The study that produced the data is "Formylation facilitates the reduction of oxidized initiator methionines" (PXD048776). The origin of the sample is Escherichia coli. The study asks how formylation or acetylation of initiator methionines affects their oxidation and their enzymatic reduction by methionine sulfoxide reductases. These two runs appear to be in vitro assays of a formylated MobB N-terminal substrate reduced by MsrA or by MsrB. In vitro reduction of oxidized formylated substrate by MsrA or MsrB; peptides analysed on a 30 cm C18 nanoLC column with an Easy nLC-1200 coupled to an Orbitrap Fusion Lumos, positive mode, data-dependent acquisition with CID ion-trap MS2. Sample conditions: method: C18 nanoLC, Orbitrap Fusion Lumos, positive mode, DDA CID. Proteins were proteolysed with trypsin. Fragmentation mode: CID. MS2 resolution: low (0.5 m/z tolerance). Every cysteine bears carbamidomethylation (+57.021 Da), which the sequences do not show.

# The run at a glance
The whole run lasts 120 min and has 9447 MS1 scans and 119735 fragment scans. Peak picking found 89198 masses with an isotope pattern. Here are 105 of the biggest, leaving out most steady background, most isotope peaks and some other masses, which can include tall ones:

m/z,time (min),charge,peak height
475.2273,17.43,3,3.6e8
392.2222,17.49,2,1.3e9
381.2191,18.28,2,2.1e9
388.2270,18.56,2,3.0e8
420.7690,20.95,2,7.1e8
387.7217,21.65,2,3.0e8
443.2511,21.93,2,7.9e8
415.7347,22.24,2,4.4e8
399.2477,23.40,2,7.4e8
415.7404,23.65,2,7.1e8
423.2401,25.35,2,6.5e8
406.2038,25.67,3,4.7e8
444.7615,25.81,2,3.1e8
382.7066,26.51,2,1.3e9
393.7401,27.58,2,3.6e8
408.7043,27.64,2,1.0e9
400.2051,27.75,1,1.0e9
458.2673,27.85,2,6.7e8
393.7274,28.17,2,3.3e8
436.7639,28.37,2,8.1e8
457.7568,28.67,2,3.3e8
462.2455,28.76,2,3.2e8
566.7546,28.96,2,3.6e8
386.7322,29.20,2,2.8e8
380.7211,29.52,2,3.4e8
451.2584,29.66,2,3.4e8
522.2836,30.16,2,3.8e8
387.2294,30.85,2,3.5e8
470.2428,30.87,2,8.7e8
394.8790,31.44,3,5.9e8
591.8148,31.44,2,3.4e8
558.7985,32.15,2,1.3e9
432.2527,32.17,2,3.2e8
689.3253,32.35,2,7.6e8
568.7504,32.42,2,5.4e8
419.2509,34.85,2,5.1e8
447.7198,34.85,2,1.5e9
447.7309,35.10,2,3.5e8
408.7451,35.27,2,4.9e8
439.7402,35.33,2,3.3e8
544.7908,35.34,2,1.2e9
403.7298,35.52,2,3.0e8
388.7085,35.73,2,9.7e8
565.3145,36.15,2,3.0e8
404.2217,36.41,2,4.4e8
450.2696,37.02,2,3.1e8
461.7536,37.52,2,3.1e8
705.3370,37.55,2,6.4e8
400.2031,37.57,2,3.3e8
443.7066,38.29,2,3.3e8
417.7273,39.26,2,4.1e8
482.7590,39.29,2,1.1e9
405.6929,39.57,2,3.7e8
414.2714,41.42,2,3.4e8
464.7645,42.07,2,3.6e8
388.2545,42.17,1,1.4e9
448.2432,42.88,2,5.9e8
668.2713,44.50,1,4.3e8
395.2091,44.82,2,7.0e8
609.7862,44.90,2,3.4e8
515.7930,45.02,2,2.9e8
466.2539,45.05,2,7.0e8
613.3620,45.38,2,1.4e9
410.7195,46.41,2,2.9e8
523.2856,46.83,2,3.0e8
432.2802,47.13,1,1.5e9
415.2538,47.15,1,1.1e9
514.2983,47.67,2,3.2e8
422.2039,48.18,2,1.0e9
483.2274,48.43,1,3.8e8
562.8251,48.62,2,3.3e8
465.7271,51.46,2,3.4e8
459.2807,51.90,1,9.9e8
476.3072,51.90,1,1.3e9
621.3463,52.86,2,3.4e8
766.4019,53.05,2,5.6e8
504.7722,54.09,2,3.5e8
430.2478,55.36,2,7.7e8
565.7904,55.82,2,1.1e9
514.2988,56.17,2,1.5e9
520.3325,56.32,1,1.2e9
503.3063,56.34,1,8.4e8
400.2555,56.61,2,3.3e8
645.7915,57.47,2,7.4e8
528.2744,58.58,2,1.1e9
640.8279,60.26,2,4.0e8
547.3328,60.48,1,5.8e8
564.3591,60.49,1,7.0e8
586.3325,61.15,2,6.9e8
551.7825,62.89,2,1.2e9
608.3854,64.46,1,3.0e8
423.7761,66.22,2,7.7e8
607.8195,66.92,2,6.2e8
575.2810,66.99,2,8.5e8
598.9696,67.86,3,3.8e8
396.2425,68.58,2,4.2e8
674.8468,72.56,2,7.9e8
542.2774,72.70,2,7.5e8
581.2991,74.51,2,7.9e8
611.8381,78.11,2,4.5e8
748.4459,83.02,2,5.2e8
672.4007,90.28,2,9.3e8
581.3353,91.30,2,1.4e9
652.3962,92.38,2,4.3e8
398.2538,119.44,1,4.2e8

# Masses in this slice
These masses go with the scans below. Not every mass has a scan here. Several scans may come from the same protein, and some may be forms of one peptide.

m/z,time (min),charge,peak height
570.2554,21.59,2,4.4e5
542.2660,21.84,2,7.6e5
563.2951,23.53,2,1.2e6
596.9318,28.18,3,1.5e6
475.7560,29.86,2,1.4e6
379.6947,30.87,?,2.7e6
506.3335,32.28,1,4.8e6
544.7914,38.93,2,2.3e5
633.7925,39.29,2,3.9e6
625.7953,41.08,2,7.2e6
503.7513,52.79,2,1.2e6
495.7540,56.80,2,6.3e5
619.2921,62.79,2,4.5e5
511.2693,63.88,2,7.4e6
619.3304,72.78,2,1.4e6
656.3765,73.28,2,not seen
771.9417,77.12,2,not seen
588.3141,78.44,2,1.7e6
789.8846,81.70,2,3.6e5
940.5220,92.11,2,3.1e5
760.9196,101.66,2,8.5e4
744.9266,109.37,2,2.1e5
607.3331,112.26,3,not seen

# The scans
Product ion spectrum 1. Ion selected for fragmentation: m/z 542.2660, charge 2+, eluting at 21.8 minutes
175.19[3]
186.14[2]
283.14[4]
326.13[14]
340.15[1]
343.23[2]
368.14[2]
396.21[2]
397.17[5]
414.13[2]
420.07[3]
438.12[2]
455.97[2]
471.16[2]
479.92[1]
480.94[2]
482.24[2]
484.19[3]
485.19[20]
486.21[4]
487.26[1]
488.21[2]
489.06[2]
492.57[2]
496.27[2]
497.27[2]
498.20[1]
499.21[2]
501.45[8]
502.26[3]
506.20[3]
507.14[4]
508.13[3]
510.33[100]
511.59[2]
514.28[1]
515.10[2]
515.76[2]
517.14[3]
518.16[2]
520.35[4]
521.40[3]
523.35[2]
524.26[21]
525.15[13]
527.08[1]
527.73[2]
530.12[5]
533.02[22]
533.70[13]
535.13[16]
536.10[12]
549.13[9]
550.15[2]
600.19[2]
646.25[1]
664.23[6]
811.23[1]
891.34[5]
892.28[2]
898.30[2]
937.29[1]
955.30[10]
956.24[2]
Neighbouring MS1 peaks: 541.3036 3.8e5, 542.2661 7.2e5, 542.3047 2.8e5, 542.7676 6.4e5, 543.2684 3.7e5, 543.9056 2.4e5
Assignments:
m/z 549.13: y5
m/z 664.23: y6 +N[Deamidated]
m/z 898.30: y8 +SF
m/z 955.30: y9 +G
m/z 420.07: b4
m/z 535.13: b5 +N[Deamidated]
m/z 517.14: b5-H2O
m/z 891.34: b9-H2O
m/z 507.14: a5
m/z 533.02: precursor-H2O++
m/z 550.15: y5 13C
m/z 956.24: y9 13C
Proposed peptide: KGSFN[Deamidated]GM[Oxidation]VAR (0.99)
Protein: Quinone reductase (chrR, P0AGE7)

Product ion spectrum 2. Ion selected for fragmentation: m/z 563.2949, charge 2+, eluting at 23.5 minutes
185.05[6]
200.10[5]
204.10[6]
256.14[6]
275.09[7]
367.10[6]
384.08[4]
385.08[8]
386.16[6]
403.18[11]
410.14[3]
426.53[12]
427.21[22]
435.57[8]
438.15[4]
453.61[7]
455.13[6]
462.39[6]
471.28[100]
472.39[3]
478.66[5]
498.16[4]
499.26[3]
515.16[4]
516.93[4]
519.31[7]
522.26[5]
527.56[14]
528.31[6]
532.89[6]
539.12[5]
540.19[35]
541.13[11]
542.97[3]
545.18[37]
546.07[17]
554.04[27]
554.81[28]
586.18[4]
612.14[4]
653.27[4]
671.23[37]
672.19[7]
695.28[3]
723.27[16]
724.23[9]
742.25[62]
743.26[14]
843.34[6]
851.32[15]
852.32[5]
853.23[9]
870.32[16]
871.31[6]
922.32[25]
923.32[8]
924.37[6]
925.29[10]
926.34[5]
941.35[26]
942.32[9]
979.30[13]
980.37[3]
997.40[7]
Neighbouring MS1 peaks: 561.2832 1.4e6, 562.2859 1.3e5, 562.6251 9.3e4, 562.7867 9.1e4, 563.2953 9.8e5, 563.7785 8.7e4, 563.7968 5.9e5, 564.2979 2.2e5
Assignments:
m/z 204.10: y2 +GK
m/z 275.09: y3 +A
m/z 403.18: y4 +Q
m/z 540.19: y5 +H
m/z 671.23: y6 +M
m/z 742.25: y7 +A
m/z 870.32: y8 +Q
m/z 941.35: y9 +A
m/z 471.28: y9++
m/z 185.05: b2 +AL
m/z 256.14: b3 +A
m/z 384.08: b4 +Q
m/z 455.13: b5 +A
m/z 586.18: b6 +M
m/z 723.27: b7 +H
m/z 851.32: b8 +Q
m/z 922.32: b9 +A
m/z 979.30: b10 +G
m/z 385.08: y4-H2O
m/z 653.27: y6-H2O
m/z 853.23: y8-NH3
m/z 367.10: b4-NH3
m/z 438.15: b5-NH3
m/z 427.21: a5
m/z 695.28: a7
m/z 554.04: precursor-H2O++
m/z 541.13: y5 13C
m/z 672.19: y6 13C
m/z 724.23: b7 13C
m/z 743.26: y7 13C
m/z 871.31: y8 13C
m/z 923.32: b9 13C
m/z 942.32: y9 13C
m/z 980.37: b10 13C
Proposed peptide: ALAQAMHQAGK (0.99)
Protein: Glyoxalase ElbB (elbB, P0ABU5)

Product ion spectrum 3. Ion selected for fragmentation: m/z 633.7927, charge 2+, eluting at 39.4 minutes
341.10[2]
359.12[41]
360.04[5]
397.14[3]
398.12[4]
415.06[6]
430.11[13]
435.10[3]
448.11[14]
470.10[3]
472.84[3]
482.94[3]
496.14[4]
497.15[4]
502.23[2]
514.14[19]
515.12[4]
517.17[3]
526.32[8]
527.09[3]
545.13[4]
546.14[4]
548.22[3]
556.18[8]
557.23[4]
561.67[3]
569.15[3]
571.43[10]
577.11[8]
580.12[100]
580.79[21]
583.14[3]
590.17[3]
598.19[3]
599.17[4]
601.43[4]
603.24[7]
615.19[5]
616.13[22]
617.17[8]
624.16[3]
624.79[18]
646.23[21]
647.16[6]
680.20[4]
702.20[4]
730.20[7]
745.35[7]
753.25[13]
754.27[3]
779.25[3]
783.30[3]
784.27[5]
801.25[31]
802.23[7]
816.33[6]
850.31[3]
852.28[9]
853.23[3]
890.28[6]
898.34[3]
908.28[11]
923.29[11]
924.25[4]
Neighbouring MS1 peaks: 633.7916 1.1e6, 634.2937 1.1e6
Assignments: none
Proposed peptide: unassigned

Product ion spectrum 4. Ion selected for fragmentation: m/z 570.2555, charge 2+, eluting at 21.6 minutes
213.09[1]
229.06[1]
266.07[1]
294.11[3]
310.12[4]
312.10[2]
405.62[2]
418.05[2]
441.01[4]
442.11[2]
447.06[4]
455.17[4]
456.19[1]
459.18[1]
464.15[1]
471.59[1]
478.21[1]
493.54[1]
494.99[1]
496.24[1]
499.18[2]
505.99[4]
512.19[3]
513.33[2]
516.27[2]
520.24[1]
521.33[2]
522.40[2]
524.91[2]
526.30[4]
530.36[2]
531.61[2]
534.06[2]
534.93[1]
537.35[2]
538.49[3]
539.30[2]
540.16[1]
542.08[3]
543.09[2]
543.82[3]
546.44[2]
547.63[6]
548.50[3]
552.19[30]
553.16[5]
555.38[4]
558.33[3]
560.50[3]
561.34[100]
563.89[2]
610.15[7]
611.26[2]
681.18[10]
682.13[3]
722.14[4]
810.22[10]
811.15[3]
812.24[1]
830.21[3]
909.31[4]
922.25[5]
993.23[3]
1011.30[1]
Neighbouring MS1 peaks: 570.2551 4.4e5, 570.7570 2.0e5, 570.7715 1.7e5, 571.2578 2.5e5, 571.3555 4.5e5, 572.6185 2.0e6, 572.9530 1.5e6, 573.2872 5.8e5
Assignments:
m/z 310.12: y2 +M[Dioxidation]K
m/z 447.06: y3 +H
m/z 610.15: y4 +Y
m/z 681.18: y5 +A
m/z 810.22: y6 +E
m/z 909.31: y7 +V
m/z 455.17: y7++
m/z 830.21: b7
m/z 441.01: b4-H2O
m/z 512.19: b5-H2O
m/z 561.34: precursor-H2O++
m/z 611.26: y4 13C
m/z 682.13: y5 13C
m/z 811.15: y6 13C
Proposed peptide: ETVEAYHM[Dioxidation]K (0.90)
Protein: UTP--glucose-1-phosphate uridylyltransferase (galU, P0AEP5)

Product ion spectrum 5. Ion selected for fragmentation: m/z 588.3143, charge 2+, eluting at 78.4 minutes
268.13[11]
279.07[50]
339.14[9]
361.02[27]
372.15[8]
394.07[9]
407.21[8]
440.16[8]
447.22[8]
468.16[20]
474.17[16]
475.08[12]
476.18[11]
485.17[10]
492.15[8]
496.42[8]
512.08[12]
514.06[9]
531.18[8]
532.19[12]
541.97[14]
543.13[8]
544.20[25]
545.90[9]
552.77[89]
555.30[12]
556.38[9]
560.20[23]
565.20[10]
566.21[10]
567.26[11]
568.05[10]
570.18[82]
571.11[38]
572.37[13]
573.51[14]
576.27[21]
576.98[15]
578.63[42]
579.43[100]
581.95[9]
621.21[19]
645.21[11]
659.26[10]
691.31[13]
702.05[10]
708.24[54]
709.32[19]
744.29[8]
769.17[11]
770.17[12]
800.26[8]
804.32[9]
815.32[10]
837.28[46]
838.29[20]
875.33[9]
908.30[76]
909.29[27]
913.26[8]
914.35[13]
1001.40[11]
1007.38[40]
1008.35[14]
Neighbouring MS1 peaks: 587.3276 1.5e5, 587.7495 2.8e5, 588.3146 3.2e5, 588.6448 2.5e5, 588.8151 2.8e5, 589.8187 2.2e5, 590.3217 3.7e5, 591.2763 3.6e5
Assignments:
m/z 361.02: y2 +WR
m/z 474.17: y3 +I
m/z 621.21: y4 +F
m/z 708.24: y5 +S
m/z 837.28: y6 +E
m/z 908.30: y7 +A
m/z 1007.38: y8 +V
m/z 552.77: y9++ +P
m/z 268.13: b3 +APV
m/z 339.14: b4 +A
m/z 468.16: b5 +E
m/z 815.32: b8 +SFI
m/z 1001.40: b9 +W
m/z 440.16: a5
m/z 579.43: precursor-H2O++
m/z 709.32: y5 13C
m/z 838.29: y6 13C
m/z 909.29: y7 13C
m/z 1008.35: y8 13C
Proposed peptide: APVAESFIWR (0.99)
Protein: Uncharacterized protein YcbJ (ycbJ, P0AB04)

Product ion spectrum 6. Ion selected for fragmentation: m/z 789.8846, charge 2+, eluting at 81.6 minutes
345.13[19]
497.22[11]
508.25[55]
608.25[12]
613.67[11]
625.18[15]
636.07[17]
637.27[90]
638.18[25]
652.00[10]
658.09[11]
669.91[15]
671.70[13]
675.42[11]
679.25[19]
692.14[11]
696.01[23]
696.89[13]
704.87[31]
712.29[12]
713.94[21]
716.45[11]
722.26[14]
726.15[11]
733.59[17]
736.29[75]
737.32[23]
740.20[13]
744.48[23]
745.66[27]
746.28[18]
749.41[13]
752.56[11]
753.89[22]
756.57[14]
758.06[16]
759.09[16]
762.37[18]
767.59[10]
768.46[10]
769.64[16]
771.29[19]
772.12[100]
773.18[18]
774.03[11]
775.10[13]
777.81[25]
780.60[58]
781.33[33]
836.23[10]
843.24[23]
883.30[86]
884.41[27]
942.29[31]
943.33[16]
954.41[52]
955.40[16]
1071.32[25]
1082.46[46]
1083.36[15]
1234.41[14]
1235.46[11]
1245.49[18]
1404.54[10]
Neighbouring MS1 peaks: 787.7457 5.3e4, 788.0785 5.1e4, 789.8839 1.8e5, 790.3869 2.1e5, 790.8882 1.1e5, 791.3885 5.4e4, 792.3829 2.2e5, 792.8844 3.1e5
Assignments:
m/z 345.13: y3 +GIR
m/z 508.25: y4 +Y
m/z 637.27: y5 +E
m/z 736.29: y6 +V
m/z 883.30: y7 +F
m/z 954.41: y8 +A
m/z 1082.46: y9 +Q
m/z 1245.49: y10 +M[Dioxidation]
m/z 704.87: y11++ +Y
m/z 497.22: b4
m/z 625.18: b5 +Q
m/z 843.24: b7 +AF
m/z 942.29: b8 +V
m/z 1071.32: b9 +E
m/z 1234.41: b10 +Y
m/z 1404.54: b12 +GI
m/z 679.25: b6-NH3
m/z 780.60: precursor-H2O++
m/z 638.18: y5 13C
m/z 737.32: y6 13C
m/z 884.41: y7 13C
m/z 943.33: b8 13C
m/z 955.40: y8 13C
m/z 1083.36: y9 13C
m/z 1235.46: b10 13C
Proposed peptide: LGYM[Dioxidation]QAFVEYGIR (0.90)
Protein: UTP--glucose-1-phosphate uridylyltransferase (galU, P0AEP5)

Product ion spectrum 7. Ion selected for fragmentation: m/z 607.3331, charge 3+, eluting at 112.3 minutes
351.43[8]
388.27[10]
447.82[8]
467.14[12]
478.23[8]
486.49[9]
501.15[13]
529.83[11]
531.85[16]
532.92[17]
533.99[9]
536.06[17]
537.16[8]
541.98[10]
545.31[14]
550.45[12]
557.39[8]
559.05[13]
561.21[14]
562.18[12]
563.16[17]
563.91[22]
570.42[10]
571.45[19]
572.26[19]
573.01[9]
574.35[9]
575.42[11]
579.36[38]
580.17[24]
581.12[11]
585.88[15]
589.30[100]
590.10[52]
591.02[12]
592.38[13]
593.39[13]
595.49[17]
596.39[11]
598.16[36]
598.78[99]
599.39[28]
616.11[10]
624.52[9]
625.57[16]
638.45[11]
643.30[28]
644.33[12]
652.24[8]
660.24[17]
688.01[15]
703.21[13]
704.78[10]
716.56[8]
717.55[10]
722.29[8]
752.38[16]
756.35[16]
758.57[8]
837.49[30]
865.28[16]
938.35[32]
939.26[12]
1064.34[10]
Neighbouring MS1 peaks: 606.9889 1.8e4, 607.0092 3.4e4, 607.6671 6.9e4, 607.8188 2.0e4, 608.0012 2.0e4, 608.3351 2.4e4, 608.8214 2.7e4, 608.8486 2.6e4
Assignments:
m/z 388.27: y4
m/z 501.15: y5 +L
m/z 643.30: y7 +AA
m/z 756.35: y8 +I
m/z 638.45: y13++
m/z 688.01: y14++ +V
m/z 545.31: b6
m/z 616.11: b7 +A
m/z 703.21: b8 +S
m/z 1064.34: b11 +TM[Oxidation]I
m/z 532.92: b11++
m/z 589.30: b12++ +I
m/z 660.24: b14++ +AA
m/z 752.38: b16++ +LA
m/z 837.49: b18++ +GI
m/z 598.16: b7-H2O
m/z 644.33: y7 13C
Proposed peptide: N[Deamidated]GATTVASTM[Oxidation]IIAALAGIK (0.95)
Protein: Pseudouridine-5'-phosphate glycosidase (psuG, P33025)

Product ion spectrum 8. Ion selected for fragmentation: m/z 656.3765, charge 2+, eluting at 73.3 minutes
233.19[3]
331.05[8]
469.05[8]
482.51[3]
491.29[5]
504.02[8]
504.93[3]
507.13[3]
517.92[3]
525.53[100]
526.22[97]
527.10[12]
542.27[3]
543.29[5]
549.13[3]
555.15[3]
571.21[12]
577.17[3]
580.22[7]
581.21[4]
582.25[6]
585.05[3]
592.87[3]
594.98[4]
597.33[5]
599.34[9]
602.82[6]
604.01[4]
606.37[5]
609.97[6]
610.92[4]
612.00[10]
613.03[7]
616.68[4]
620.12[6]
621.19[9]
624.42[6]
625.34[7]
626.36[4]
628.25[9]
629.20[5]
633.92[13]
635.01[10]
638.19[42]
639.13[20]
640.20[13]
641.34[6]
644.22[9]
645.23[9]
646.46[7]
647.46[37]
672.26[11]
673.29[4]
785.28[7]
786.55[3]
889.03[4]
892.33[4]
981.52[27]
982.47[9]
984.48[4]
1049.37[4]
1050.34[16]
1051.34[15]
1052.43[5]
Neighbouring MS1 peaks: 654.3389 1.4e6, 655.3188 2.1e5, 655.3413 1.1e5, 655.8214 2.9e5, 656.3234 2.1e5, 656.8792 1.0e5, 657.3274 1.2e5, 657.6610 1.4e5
Assignments:
m/z 672.26: y6
m/z 785.28: y7 +I
m/z 981.52: y9 +PV
m/z 491.29: y9++
m/z 571.21: y10++ +C
m/z 331.05: b3 +LGC
m/z 647.46: precursor-H2O++
m/z 673.29: y6 13C
m/z 982.47: y9 13C
Proposed peptide: LGCPVIPLVSTR (0.30); alternatively other (0.70)
Protein: Fe(2+) transporter FeoB (feoB, P33650), if the peptide is right

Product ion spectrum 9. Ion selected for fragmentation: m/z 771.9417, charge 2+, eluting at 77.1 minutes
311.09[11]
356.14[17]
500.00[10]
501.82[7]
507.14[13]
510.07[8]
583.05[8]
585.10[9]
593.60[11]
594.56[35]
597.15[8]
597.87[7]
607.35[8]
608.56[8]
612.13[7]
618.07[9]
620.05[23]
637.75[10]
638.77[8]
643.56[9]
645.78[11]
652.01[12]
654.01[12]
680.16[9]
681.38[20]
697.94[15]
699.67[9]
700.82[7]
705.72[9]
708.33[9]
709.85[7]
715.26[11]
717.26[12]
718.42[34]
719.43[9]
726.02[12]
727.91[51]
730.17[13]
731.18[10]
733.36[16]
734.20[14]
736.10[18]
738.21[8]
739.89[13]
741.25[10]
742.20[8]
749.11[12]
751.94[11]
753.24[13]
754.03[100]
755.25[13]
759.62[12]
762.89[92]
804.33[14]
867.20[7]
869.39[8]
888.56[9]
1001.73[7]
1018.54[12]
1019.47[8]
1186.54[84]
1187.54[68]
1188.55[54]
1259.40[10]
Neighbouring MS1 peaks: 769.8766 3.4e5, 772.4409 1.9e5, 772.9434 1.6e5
Assignments:
m/z 733.36: y7
m/z 804.33: y8 +A
m/z 1018.54: y10 +TI
m/z 1186.54: y12 +PA
m/z 643.56: y13++ +V
m/z 356.14: b4
m/z 738.21: b8
m/z 715.26: y7-H2O
m/z 597.15: a7
m/z 507.14: y5 or b6-NH3
m/z 1019.47: y10 13C
m/z 1187.54: y12 13C
Proposed peptide: QGAVPATIAIIGGVM[Oxidation]K as its M+1 isotope (0.50); alternatively other (0.50)
Protein: Pseudouridine-5'-phosphate glycosidase (psuG, P33025), if the peptide is right

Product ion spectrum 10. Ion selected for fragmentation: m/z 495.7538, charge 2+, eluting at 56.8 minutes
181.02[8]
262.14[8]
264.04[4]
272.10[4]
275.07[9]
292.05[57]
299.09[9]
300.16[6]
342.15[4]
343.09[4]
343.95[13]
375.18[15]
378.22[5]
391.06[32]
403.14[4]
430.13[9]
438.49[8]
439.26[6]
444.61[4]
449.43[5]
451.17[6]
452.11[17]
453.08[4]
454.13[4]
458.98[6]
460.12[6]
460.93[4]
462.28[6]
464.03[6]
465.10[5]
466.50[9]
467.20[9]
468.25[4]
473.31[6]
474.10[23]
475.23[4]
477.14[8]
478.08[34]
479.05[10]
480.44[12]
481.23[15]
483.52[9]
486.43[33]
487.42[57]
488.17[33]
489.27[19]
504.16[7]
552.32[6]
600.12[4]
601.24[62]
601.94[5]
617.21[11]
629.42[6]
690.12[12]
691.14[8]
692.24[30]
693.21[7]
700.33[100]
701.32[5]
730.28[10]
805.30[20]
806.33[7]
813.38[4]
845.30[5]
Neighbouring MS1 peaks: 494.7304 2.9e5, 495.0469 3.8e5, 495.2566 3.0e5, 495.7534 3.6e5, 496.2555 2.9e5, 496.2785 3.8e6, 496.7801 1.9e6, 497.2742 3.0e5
Assignments:
m/z 262.14: y2 +SR
m/z 375.18: y3 +L
m/z 692.24: y5 +DW[Oxidation]
m/z 805.30: y6 +I
m/z 299.09: b3 +NAI
m/z 486.43: precursor-H2O++
m/z 693.21: y5 13C
m/z 806.33: y6 13C
Proposed peptide: NAIDW[Oxidation]LSR (0.45); alternatively other (0.55)
Protein: Quinone reductase (chrR, P0AGE7), if the peptide is right

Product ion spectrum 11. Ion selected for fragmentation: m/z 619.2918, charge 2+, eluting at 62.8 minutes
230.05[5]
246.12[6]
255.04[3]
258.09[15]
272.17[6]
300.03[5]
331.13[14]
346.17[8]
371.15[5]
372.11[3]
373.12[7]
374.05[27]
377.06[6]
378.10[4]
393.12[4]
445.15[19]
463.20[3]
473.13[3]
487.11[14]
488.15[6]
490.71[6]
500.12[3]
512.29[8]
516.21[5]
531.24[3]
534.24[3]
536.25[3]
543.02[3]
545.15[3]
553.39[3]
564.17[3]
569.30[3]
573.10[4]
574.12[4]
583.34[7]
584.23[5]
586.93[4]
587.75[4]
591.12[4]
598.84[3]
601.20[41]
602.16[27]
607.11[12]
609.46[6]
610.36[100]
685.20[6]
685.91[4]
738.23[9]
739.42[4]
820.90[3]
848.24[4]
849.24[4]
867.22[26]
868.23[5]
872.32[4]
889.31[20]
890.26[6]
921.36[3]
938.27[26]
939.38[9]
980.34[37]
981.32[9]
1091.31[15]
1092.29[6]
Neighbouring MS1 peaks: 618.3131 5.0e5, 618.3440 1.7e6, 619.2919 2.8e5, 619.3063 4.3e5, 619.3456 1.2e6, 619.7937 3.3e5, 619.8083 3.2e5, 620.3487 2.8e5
Assignments:
m/z 738.23: y6
m/z 867.22: y7 +E
m/z 980.34: y8 +L
m/z 490.71: y8++
m/z 258.09: b2 +AW
m/z 371.15: b3 +L
m/z 500.12: b4 +E
m/z 921.36: b7 +EEM[Dioxidation]
m/z 1091.31: b9 +GI
m/z 300.03: y3-NH3
m/z 463.20: y4-NH3
m/z 591.12: y5-H2O
m/z 230.05: a2
m/z 601.20: a5
m/z 610.36: precursor-H2O++
m/z 739.42: y6 13C
m/z 868.23: y7 13C
m/z 981.32: y8 13C
m/z 1092.29: b9 13C
Proposed peptide: AWLEEEM[Dioxidation]GIK (0.80); alternatively other (0.20)
Protein: UTP--glucose-1-phosphate uridylyltransferase (galU, P0AEP5), if the peptide is right

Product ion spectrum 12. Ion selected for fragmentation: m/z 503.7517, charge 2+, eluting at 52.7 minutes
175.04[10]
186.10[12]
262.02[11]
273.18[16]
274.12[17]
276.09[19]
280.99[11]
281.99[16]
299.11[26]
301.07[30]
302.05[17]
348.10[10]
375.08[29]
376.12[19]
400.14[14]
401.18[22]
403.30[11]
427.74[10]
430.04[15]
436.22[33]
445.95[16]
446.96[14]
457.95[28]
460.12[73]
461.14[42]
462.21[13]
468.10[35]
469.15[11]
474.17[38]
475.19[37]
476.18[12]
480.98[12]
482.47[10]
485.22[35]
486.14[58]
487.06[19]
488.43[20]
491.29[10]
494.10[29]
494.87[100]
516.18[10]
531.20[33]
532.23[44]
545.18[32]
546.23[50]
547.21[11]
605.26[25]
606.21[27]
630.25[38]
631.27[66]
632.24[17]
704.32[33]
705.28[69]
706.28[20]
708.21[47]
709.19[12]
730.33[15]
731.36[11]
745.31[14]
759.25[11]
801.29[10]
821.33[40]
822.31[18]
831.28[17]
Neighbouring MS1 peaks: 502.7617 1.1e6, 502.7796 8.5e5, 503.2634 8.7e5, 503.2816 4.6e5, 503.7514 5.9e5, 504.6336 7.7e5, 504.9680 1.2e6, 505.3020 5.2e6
Assignments:
m/z 175.04: y1 +R
m/z 262.02: y2 +S
m/z 375.08: y3 +L
m/z 708.21: y5 +DW[Dioxidation]
m/z 821.33: y6 +I
m/z 186.10: b2 +NA
m/z 299.11: b3 +I
m/z 745.31: b6 +DW[Dioxidation]L
m/z 280.99: b3-H2O
m/z 281.99: b3-NH3
m/z 494.87: precursor-H2O++
m/z 709.19: y5 13C
m/z 822.31: y6 13C
Proposed peptide: NAIDW[Dioxidation]LSR (0.85); alternatively other (0.15)
Protein: Quinone reductase (chrR, P0AGE7)

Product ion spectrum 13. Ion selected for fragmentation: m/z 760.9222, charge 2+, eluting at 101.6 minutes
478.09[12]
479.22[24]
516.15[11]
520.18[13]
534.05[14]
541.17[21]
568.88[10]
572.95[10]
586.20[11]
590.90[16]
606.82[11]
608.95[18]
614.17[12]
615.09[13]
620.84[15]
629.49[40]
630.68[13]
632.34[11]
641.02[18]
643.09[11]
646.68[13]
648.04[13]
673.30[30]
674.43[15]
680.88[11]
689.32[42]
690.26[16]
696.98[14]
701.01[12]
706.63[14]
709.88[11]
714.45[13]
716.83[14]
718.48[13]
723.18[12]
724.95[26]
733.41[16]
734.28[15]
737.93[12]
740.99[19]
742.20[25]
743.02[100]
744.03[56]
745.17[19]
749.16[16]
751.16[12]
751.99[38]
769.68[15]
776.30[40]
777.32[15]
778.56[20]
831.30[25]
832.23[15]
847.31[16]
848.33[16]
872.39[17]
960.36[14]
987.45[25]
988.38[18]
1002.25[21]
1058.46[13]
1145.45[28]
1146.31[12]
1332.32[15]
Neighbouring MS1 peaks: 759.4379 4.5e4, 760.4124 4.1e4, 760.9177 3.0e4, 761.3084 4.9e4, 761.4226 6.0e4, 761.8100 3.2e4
Assignments:
m/z 541.17: y5
m/z 872.39: y7 +IW[Dioxidation]
m/z 987.45: y8 +D
m/z 1058.46: y9 +A
m/z 1145.45: y10 +S
m/z 629.49: y11++ +L
m/z 534.05: b5
m/z 516.15: b5-H2O
m/z 751.99: precursor-H2O++
m/z 988.38: y8 13C
m/z 1146.31: y10 13C
Proposed peptide: YVLSADIW[Dioxidation]PLLAK (0.80); alternatively other (0.20)
Protein: UTP--glucose-1-phosphate uridylyltransferase (galU, P0AEP5), if the peptide is right

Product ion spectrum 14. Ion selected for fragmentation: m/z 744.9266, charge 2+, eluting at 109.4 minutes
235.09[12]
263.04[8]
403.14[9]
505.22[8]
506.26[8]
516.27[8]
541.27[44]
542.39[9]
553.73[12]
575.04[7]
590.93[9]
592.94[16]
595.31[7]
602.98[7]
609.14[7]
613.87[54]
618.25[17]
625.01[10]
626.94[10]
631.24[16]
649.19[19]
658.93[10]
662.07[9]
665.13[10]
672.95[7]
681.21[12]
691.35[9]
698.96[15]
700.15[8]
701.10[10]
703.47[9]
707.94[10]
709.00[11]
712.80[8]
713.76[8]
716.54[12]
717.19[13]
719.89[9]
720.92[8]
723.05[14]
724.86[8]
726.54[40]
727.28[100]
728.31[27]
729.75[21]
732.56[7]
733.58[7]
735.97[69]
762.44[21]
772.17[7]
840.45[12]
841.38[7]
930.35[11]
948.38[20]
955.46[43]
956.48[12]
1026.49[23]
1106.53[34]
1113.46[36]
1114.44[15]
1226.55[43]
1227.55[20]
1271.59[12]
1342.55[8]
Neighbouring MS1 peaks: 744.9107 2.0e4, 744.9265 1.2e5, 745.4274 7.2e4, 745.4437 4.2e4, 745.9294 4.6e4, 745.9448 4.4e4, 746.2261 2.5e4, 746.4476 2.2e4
Assignments:
m/z 541.27: y5
m/z 727.28: y6 +W
m/z 840.45: y7 +I
m/z 955.46: y8 +D
m/z 1026.49: y9 +A
m/z 1113.46: y10 +S
m/z 1226.55: y11 +L
m/z 613.87: y11++
m/z 263.04: b2 +YV
m/z 649.19: b6
m/z 762.44: b7 +I
m/z 948.38: b8 +W
m/z 1271.59: b11 +PLL
m/z 1342.55: b12 +A
m/z 516.27: b5-H2O
m/z 631.24: b6-H2O
m/z 930.35: b8-H2O
m/z 235.09: a2
m/z 506.26: a5
m/z 735.97: precursor-H2O++
m/z 542.39: y5 13C
m/z 728.31: y6 13C
m/z 841.38: y7 13C
m/z 956.48: y8 13C
m/z 1114.44: y10 13C
m/z 1227.55: y11 13C
Proposed peptide: YVLSADIWPLLAK (0.99)
Protein: UTP--glucose-1-phosphate uridylyltransferase (galU, P0AEP5)

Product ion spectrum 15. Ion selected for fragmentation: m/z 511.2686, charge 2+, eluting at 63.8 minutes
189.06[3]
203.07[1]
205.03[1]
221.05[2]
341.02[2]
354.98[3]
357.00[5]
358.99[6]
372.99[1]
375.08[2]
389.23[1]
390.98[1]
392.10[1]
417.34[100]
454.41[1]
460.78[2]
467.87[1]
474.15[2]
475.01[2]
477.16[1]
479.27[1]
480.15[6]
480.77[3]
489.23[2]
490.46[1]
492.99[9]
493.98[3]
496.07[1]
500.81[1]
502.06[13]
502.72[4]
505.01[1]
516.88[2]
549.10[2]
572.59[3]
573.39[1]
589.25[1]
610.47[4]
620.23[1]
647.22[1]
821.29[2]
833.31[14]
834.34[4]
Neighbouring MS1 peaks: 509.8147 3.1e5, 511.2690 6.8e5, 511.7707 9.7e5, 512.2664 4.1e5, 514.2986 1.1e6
Assignments:
m/z 833.31: y7
m/z 417.34: y7++
m/z 189.06: b2 +TS
m/z 357.00: y3-H2O
m/z 502.06: precursor-H2O++
m/z 834.34: y7 13C
Proposed peptide: TSPFDVSIR (0.98)
Protein: Pseudouridine-5'-phosphate glycosidase (psuG, P33025)

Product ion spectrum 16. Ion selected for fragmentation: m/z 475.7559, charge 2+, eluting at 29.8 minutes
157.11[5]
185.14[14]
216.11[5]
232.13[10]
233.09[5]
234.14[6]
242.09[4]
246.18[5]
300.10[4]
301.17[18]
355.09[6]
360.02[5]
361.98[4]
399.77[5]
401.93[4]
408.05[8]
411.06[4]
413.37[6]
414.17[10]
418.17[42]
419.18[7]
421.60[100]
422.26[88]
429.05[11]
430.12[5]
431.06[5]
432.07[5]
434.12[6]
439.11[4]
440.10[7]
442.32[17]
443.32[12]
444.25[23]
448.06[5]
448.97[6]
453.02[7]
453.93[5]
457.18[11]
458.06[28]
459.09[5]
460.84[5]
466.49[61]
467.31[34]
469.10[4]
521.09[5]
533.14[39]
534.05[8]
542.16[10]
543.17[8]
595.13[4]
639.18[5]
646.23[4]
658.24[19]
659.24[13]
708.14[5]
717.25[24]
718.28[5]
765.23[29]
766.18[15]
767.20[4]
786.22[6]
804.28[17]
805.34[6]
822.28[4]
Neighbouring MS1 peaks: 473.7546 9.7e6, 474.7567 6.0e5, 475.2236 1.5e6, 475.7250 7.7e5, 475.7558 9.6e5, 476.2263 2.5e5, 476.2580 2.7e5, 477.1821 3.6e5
Assignments:
m/z 234.14: y2 +SK
m/z 646.23: b5
m/z 717.25: b6 +A
m/z 804.28: b7 +S
m/z 216.11: y2-H2O
m/z 786.22: b7-H2O
m/z 418.17: y4 or b3
m/z 533.14: y5 or b4
m/z 466.49: precursor-H2O++
m/z 718.28: b6 13C
m/z 805.34: b7 13C
Proposed peptide: RNFDLASK (0.95)
Protein: Uncharacterized protein YcbJ (ycbJ, P0AB04)

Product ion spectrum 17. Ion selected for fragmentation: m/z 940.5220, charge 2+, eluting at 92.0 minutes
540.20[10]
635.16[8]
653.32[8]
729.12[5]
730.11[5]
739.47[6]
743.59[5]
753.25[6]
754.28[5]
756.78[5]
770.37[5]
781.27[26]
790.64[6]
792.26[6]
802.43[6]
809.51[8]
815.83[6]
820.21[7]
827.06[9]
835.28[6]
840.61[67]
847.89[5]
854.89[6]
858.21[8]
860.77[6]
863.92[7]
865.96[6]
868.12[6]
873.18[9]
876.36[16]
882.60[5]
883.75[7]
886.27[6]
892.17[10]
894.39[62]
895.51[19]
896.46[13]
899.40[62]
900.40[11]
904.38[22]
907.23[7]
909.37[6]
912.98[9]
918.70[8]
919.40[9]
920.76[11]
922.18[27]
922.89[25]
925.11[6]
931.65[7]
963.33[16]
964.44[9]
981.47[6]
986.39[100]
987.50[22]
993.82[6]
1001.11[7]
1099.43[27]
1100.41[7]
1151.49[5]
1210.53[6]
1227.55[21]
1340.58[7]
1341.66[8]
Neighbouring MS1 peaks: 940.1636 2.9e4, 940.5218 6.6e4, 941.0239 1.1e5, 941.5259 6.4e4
Assignments:
m/z 802.43: y7
m/z 899.40: y8 +P
m/z 986.39: y9 +S
m/z 1099.43: y10 +I
m/z 1227.55: y11 +Q
m/z 1340.58: y12 +L
m/z 840.61: y15++ +PEL
m/z 540.20: b5
m/z 653.32: b6 +L
m/z 781.27: b7 +Q
m/z 894.39: b8 +I
m/z 981.47: b9 +S
m/z 1210.53: y11-NH3
m/z 876.36: b8-H2O
m/z 753.25: a7
m/z 895.51: b8 13C
m/z 900.40: y8 13C
m/z 987.50: y9 13C
m/z 1100.41: y10 13C
Proposed peptide: ISPELLQISPEVQDALK (0.99)
Protein: Pseudouridine-5'-phosphate glycosidase (psuG, P33025)

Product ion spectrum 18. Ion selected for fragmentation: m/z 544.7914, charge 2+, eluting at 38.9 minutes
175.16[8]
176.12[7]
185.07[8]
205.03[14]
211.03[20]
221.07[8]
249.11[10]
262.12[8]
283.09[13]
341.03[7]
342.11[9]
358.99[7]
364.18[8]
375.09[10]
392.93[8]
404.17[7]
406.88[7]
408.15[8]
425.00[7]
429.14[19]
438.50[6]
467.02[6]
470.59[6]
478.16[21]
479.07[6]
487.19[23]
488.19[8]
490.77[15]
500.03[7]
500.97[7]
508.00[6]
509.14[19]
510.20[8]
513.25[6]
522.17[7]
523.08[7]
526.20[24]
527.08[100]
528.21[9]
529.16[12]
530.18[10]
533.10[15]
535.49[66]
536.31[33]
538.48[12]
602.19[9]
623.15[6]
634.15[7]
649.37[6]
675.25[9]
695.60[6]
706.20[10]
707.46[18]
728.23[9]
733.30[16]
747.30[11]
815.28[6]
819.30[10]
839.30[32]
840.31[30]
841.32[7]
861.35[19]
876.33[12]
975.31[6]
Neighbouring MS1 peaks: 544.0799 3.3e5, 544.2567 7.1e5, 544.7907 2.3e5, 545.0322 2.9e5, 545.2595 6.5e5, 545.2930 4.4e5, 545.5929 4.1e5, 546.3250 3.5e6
Assignments:
m/z 175.16: y1 +R
m/z 262.12: y2 +S
m/z 487.19: y4 +PQ
m/z 634.15: y5 +M[Oxidation]
m/z 747.30: y6 +L
m/z 876.33: y7 +E
m/z 975.31: y8 +V
m/z 342.11: b3 +LVE
m/z 602.19: b5 +LM[Oxidation]
m/z 185.07: a2
m/z 535.49: precursor-H2O++
m/z 488.19: y4 13C
Proposed peptide: LVELM[Oxidation]PQSR (0.90)
Protein: High-affinity zinc uptake system protein ZnuA (znuA, P39172)

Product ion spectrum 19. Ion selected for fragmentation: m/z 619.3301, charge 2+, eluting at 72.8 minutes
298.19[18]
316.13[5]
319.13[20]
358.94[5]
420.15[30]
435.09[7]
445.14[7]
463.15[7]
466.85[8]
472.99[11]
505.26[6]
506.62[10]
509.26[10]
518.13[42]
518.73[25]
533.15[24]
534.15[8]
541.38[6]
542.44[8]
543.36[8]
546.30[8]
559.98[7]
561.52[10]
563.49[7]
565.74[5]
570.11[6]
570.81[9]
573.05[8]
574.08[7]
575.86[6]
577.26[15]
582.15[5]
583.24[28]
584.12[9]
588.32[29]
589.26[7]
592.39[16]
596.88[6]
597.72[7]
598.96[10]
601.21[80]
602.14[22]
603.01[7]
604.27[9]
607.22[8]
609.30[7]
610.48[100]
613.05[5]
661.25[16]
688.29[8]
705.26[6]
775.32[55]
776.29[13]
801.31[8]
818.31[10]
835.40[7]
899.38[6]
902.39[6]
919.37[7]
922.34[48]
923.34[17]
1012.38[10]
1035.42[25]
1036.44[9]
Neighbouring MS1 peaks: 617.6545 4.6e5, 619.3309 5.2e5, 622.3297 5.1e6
Assignments:
m/z 319.13: y3 +GSR
m/z 420.15: y4 +T
m/z 533.15: y5 +L
m/z 661.25: y6 +Q
m/z 775.32: y7 +N
m/z 922.34: y8 +F
m/z 1035.42: y9 +L
m/z 518.13: y9++
m/z 316.13: b3 +TTL
m/z 463.15: b4 +F
m/z 577.26: b5 +N
m/z 705.26: b6 +Q
m/z 818.31: b7 +L
m/z 919.37: b8 +T
m/z 298.19: b3-H2O
m/z 445.14: b4-H2O
m/z 688.29: b6-NH3
m/z 801.31: b7-NH3
m/z 902.39: b8-NH3
m/z 435.09: a4
m/z 610.48: precursor-H2O++
m/z 534.15: y5 13C
m/z 776.29: y7 13C
m/z 923.34: y8 13C
m/z 1036.44: y9 13C
Proposed peptide: TTLFNQLTGSR (0.99)
Protein: Fe(2+) transporter FeoB (feoB, P33650)

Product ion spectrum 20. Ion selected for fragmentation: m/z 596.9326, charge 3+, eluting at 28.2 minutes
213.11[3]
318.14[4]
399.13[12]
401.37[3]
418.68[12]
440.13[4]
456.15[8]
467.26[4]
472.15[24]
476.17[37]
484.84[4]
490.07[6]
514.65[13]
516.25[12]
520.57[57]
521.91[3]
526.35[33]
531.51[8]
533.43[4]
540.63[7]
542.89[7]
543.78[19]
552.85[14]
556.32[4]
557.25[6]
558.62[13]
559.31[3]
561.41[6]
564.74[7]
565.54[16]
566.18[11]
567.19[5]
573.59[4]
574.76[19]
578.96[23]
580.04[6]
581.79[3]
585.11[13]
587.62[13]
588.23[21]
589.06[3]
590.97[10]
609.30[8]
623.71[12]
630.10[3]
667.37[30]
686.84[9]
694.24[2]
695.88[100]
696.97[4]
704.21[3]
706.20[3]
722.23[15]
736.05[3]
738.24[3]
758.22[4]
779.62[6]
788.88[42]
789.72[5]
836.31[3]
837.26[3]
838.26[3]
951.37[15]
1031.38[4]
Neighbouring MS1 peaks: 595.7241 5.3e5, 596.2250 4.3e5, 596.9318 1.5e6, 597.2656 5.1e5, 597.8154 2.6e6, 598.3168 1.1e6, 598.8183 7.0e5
Assignments: none
Proposed peptide: no confident match

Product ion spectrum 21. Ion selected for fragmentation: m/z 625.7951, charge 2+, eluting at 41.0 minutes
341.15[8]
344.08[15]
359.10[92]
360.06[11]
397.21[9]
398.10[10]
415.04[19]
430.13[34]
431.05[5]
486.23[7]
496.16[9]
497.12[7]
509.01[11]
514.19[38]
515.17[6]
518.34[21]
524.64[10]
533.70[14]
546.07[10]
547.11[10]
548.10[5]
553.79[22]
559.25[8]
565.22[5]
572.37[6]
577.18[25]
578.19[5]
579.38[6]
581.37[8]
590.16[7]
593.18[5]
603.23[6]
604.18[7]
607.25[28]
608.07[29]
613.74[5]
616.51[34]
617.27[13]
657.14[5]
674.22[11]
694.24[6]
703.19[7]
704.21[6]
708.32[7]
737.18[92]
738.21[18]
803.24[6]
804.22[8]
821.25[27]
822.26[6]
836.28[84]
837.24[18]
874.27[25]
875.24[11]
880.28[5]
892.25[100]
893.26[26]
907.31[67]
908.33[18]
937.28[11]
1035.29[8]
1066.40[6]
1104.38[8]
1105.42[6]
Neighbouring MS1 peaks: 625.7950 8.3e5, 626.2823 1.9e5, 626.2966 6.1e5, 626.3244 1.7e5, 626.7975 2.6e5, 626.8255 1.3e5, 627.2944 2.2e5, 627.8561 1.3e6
Assignments:
m/z 359.10: y3 +PDK
m/z 430.13: y4 +A
m/z 577.18: y5 +F
m/z 737.18: y6 +C
m/z 836.28: y7 +V
m/z 907.31: y8 +A
m/z 1035.29: y9 +Q
m/z 518.34: y9++
m/z 553.79: y10++ +A
m/z 344.08: b4
m/z 415.04: b5 +A
m/z 514.19: b6 +V
m/z 674.22: b7 +C
m/z 821.25: b8 +F
m/z 892.25: b9 +A
m/z 1104.38: b11 +PD
m/z 341.15: y3-H2O
m/z 559.25: y5-H2O
m/z 397.21: b5-H2O
m/z 398.10: b5-NH3
m/z 496.16: b6-H2O
m/z 657.14: b7-NH3
m/z 803.24: b8-H2O
m/z 804.22: b8-NH3
m/z 874.27: b9-H2O
m/z 616.51: precursor-H2O++
m/z 360.06: y3 13C
m/z 431.05: y4 13C
m/z 515.17: b6 13C
m/z 578.19: y5 13C
m/z 738.21: y6 13C
m/z 822.26: b8 13C
m/z 837.24: y7 13C
m/z 893.26: b9 13C
m/z 908.33: y8 13C
m/z 1105.42: b11 13C
Proposed peptide: SGAQAVCFAPDK (0.99)
Protein: Glyoxalase ElbB (elbB, P0ABU5)

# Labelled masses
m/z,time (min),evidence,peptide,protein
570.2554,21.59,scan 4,ETVEAYHM[Dioxidation]K,galU
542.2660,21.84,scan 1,KGSFN[Deamidated]GM[Oxidation]VAR,chrR
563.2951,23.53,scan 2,ALAQAMHQAGK,elbB
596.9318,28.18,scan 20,unknown,-
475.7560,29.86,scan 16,RNFDLASK,ycbJ
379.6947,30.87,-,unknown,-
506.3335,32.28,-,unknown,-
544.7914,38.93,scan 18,LVELM[Oxidation]PQSR,znuA
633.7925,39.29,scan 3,unknown,-
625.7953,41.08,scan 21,SGAQAVCFAPDK,elbB
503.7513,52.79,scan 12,NAIDW[Dioxidation]LSR,chrR
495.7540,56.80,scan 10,NAIDW[Oxidation]LSR (only a guess),"chrR, if the peptide is right"
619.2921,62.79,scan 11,AWLEEEM[Dioxidation]GIK (uncertain),"galU, if the peptide is right"
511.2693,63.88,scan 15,TSPFDVSIR,psuG
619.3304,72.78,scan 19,TTLFNQLTGSR,feoB
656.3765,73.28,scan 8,LGCPVIPLVSTR (only a guess),"feoB, if the peptide is right"
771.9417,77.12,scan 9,QGAVPATIAIIGGVM[Oxidation]K as its M+1 isotope (uncertain),"psuG, if the peptide is right"
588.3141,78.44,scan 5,APVAESFIWR,ycbJ
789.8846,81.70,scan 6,LGYM[Dioxidation]QAFVEYGIR,galU
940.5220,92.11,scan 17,ISPELLQISPEVQDALK,psuG
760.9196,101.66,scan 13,YVLSADIW[Dioxidation]PLLAK (uncertain),"galU, if the peptide is right"
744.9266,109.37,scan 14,YVLSADIWPLLAK,galU
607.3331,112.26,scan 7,N[Deamidated]GATTVASTM[Oxidation]IIAALAGIK,psuG

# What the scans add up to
- Scans 1 and 12: 2 peptides of Quinone reductase (chrR, P0AGE7). These scans cover residues 16-25 and 93-100 of its 188 residues. Scan 10 may belong here too.
- Scans 2 and 21: 2 peptides of Glyoxalase ElbB (elbB, P0ABU5). These scans cover residues 32-43 and 119-129 of its 217 residues.
- Scans 4, 6 and 14: 3 peptides of UTP--glucose-1-phosphate uridylyltransferase (galU, P0AEP5). These scans cover residues 218-230, 252-260 and 270-282 of its 302 residues. Scans 11 and 13 may belong here too.
- Scans 5 and 16: 2 peptides of Uncharacterized protein YcbJ (ycbJ, P0AB04). These scans cover residues 252-261 and 283-290 of its 297 residues.
- Scans 7, 15 and 17: 3 peptides of Pseudouridine-5'-phosphate glycosidase (psuG, P33025). These scans cover residues 6-22, 108-126 and 200-208 of its 312 residues. Scan 9 may belong here too.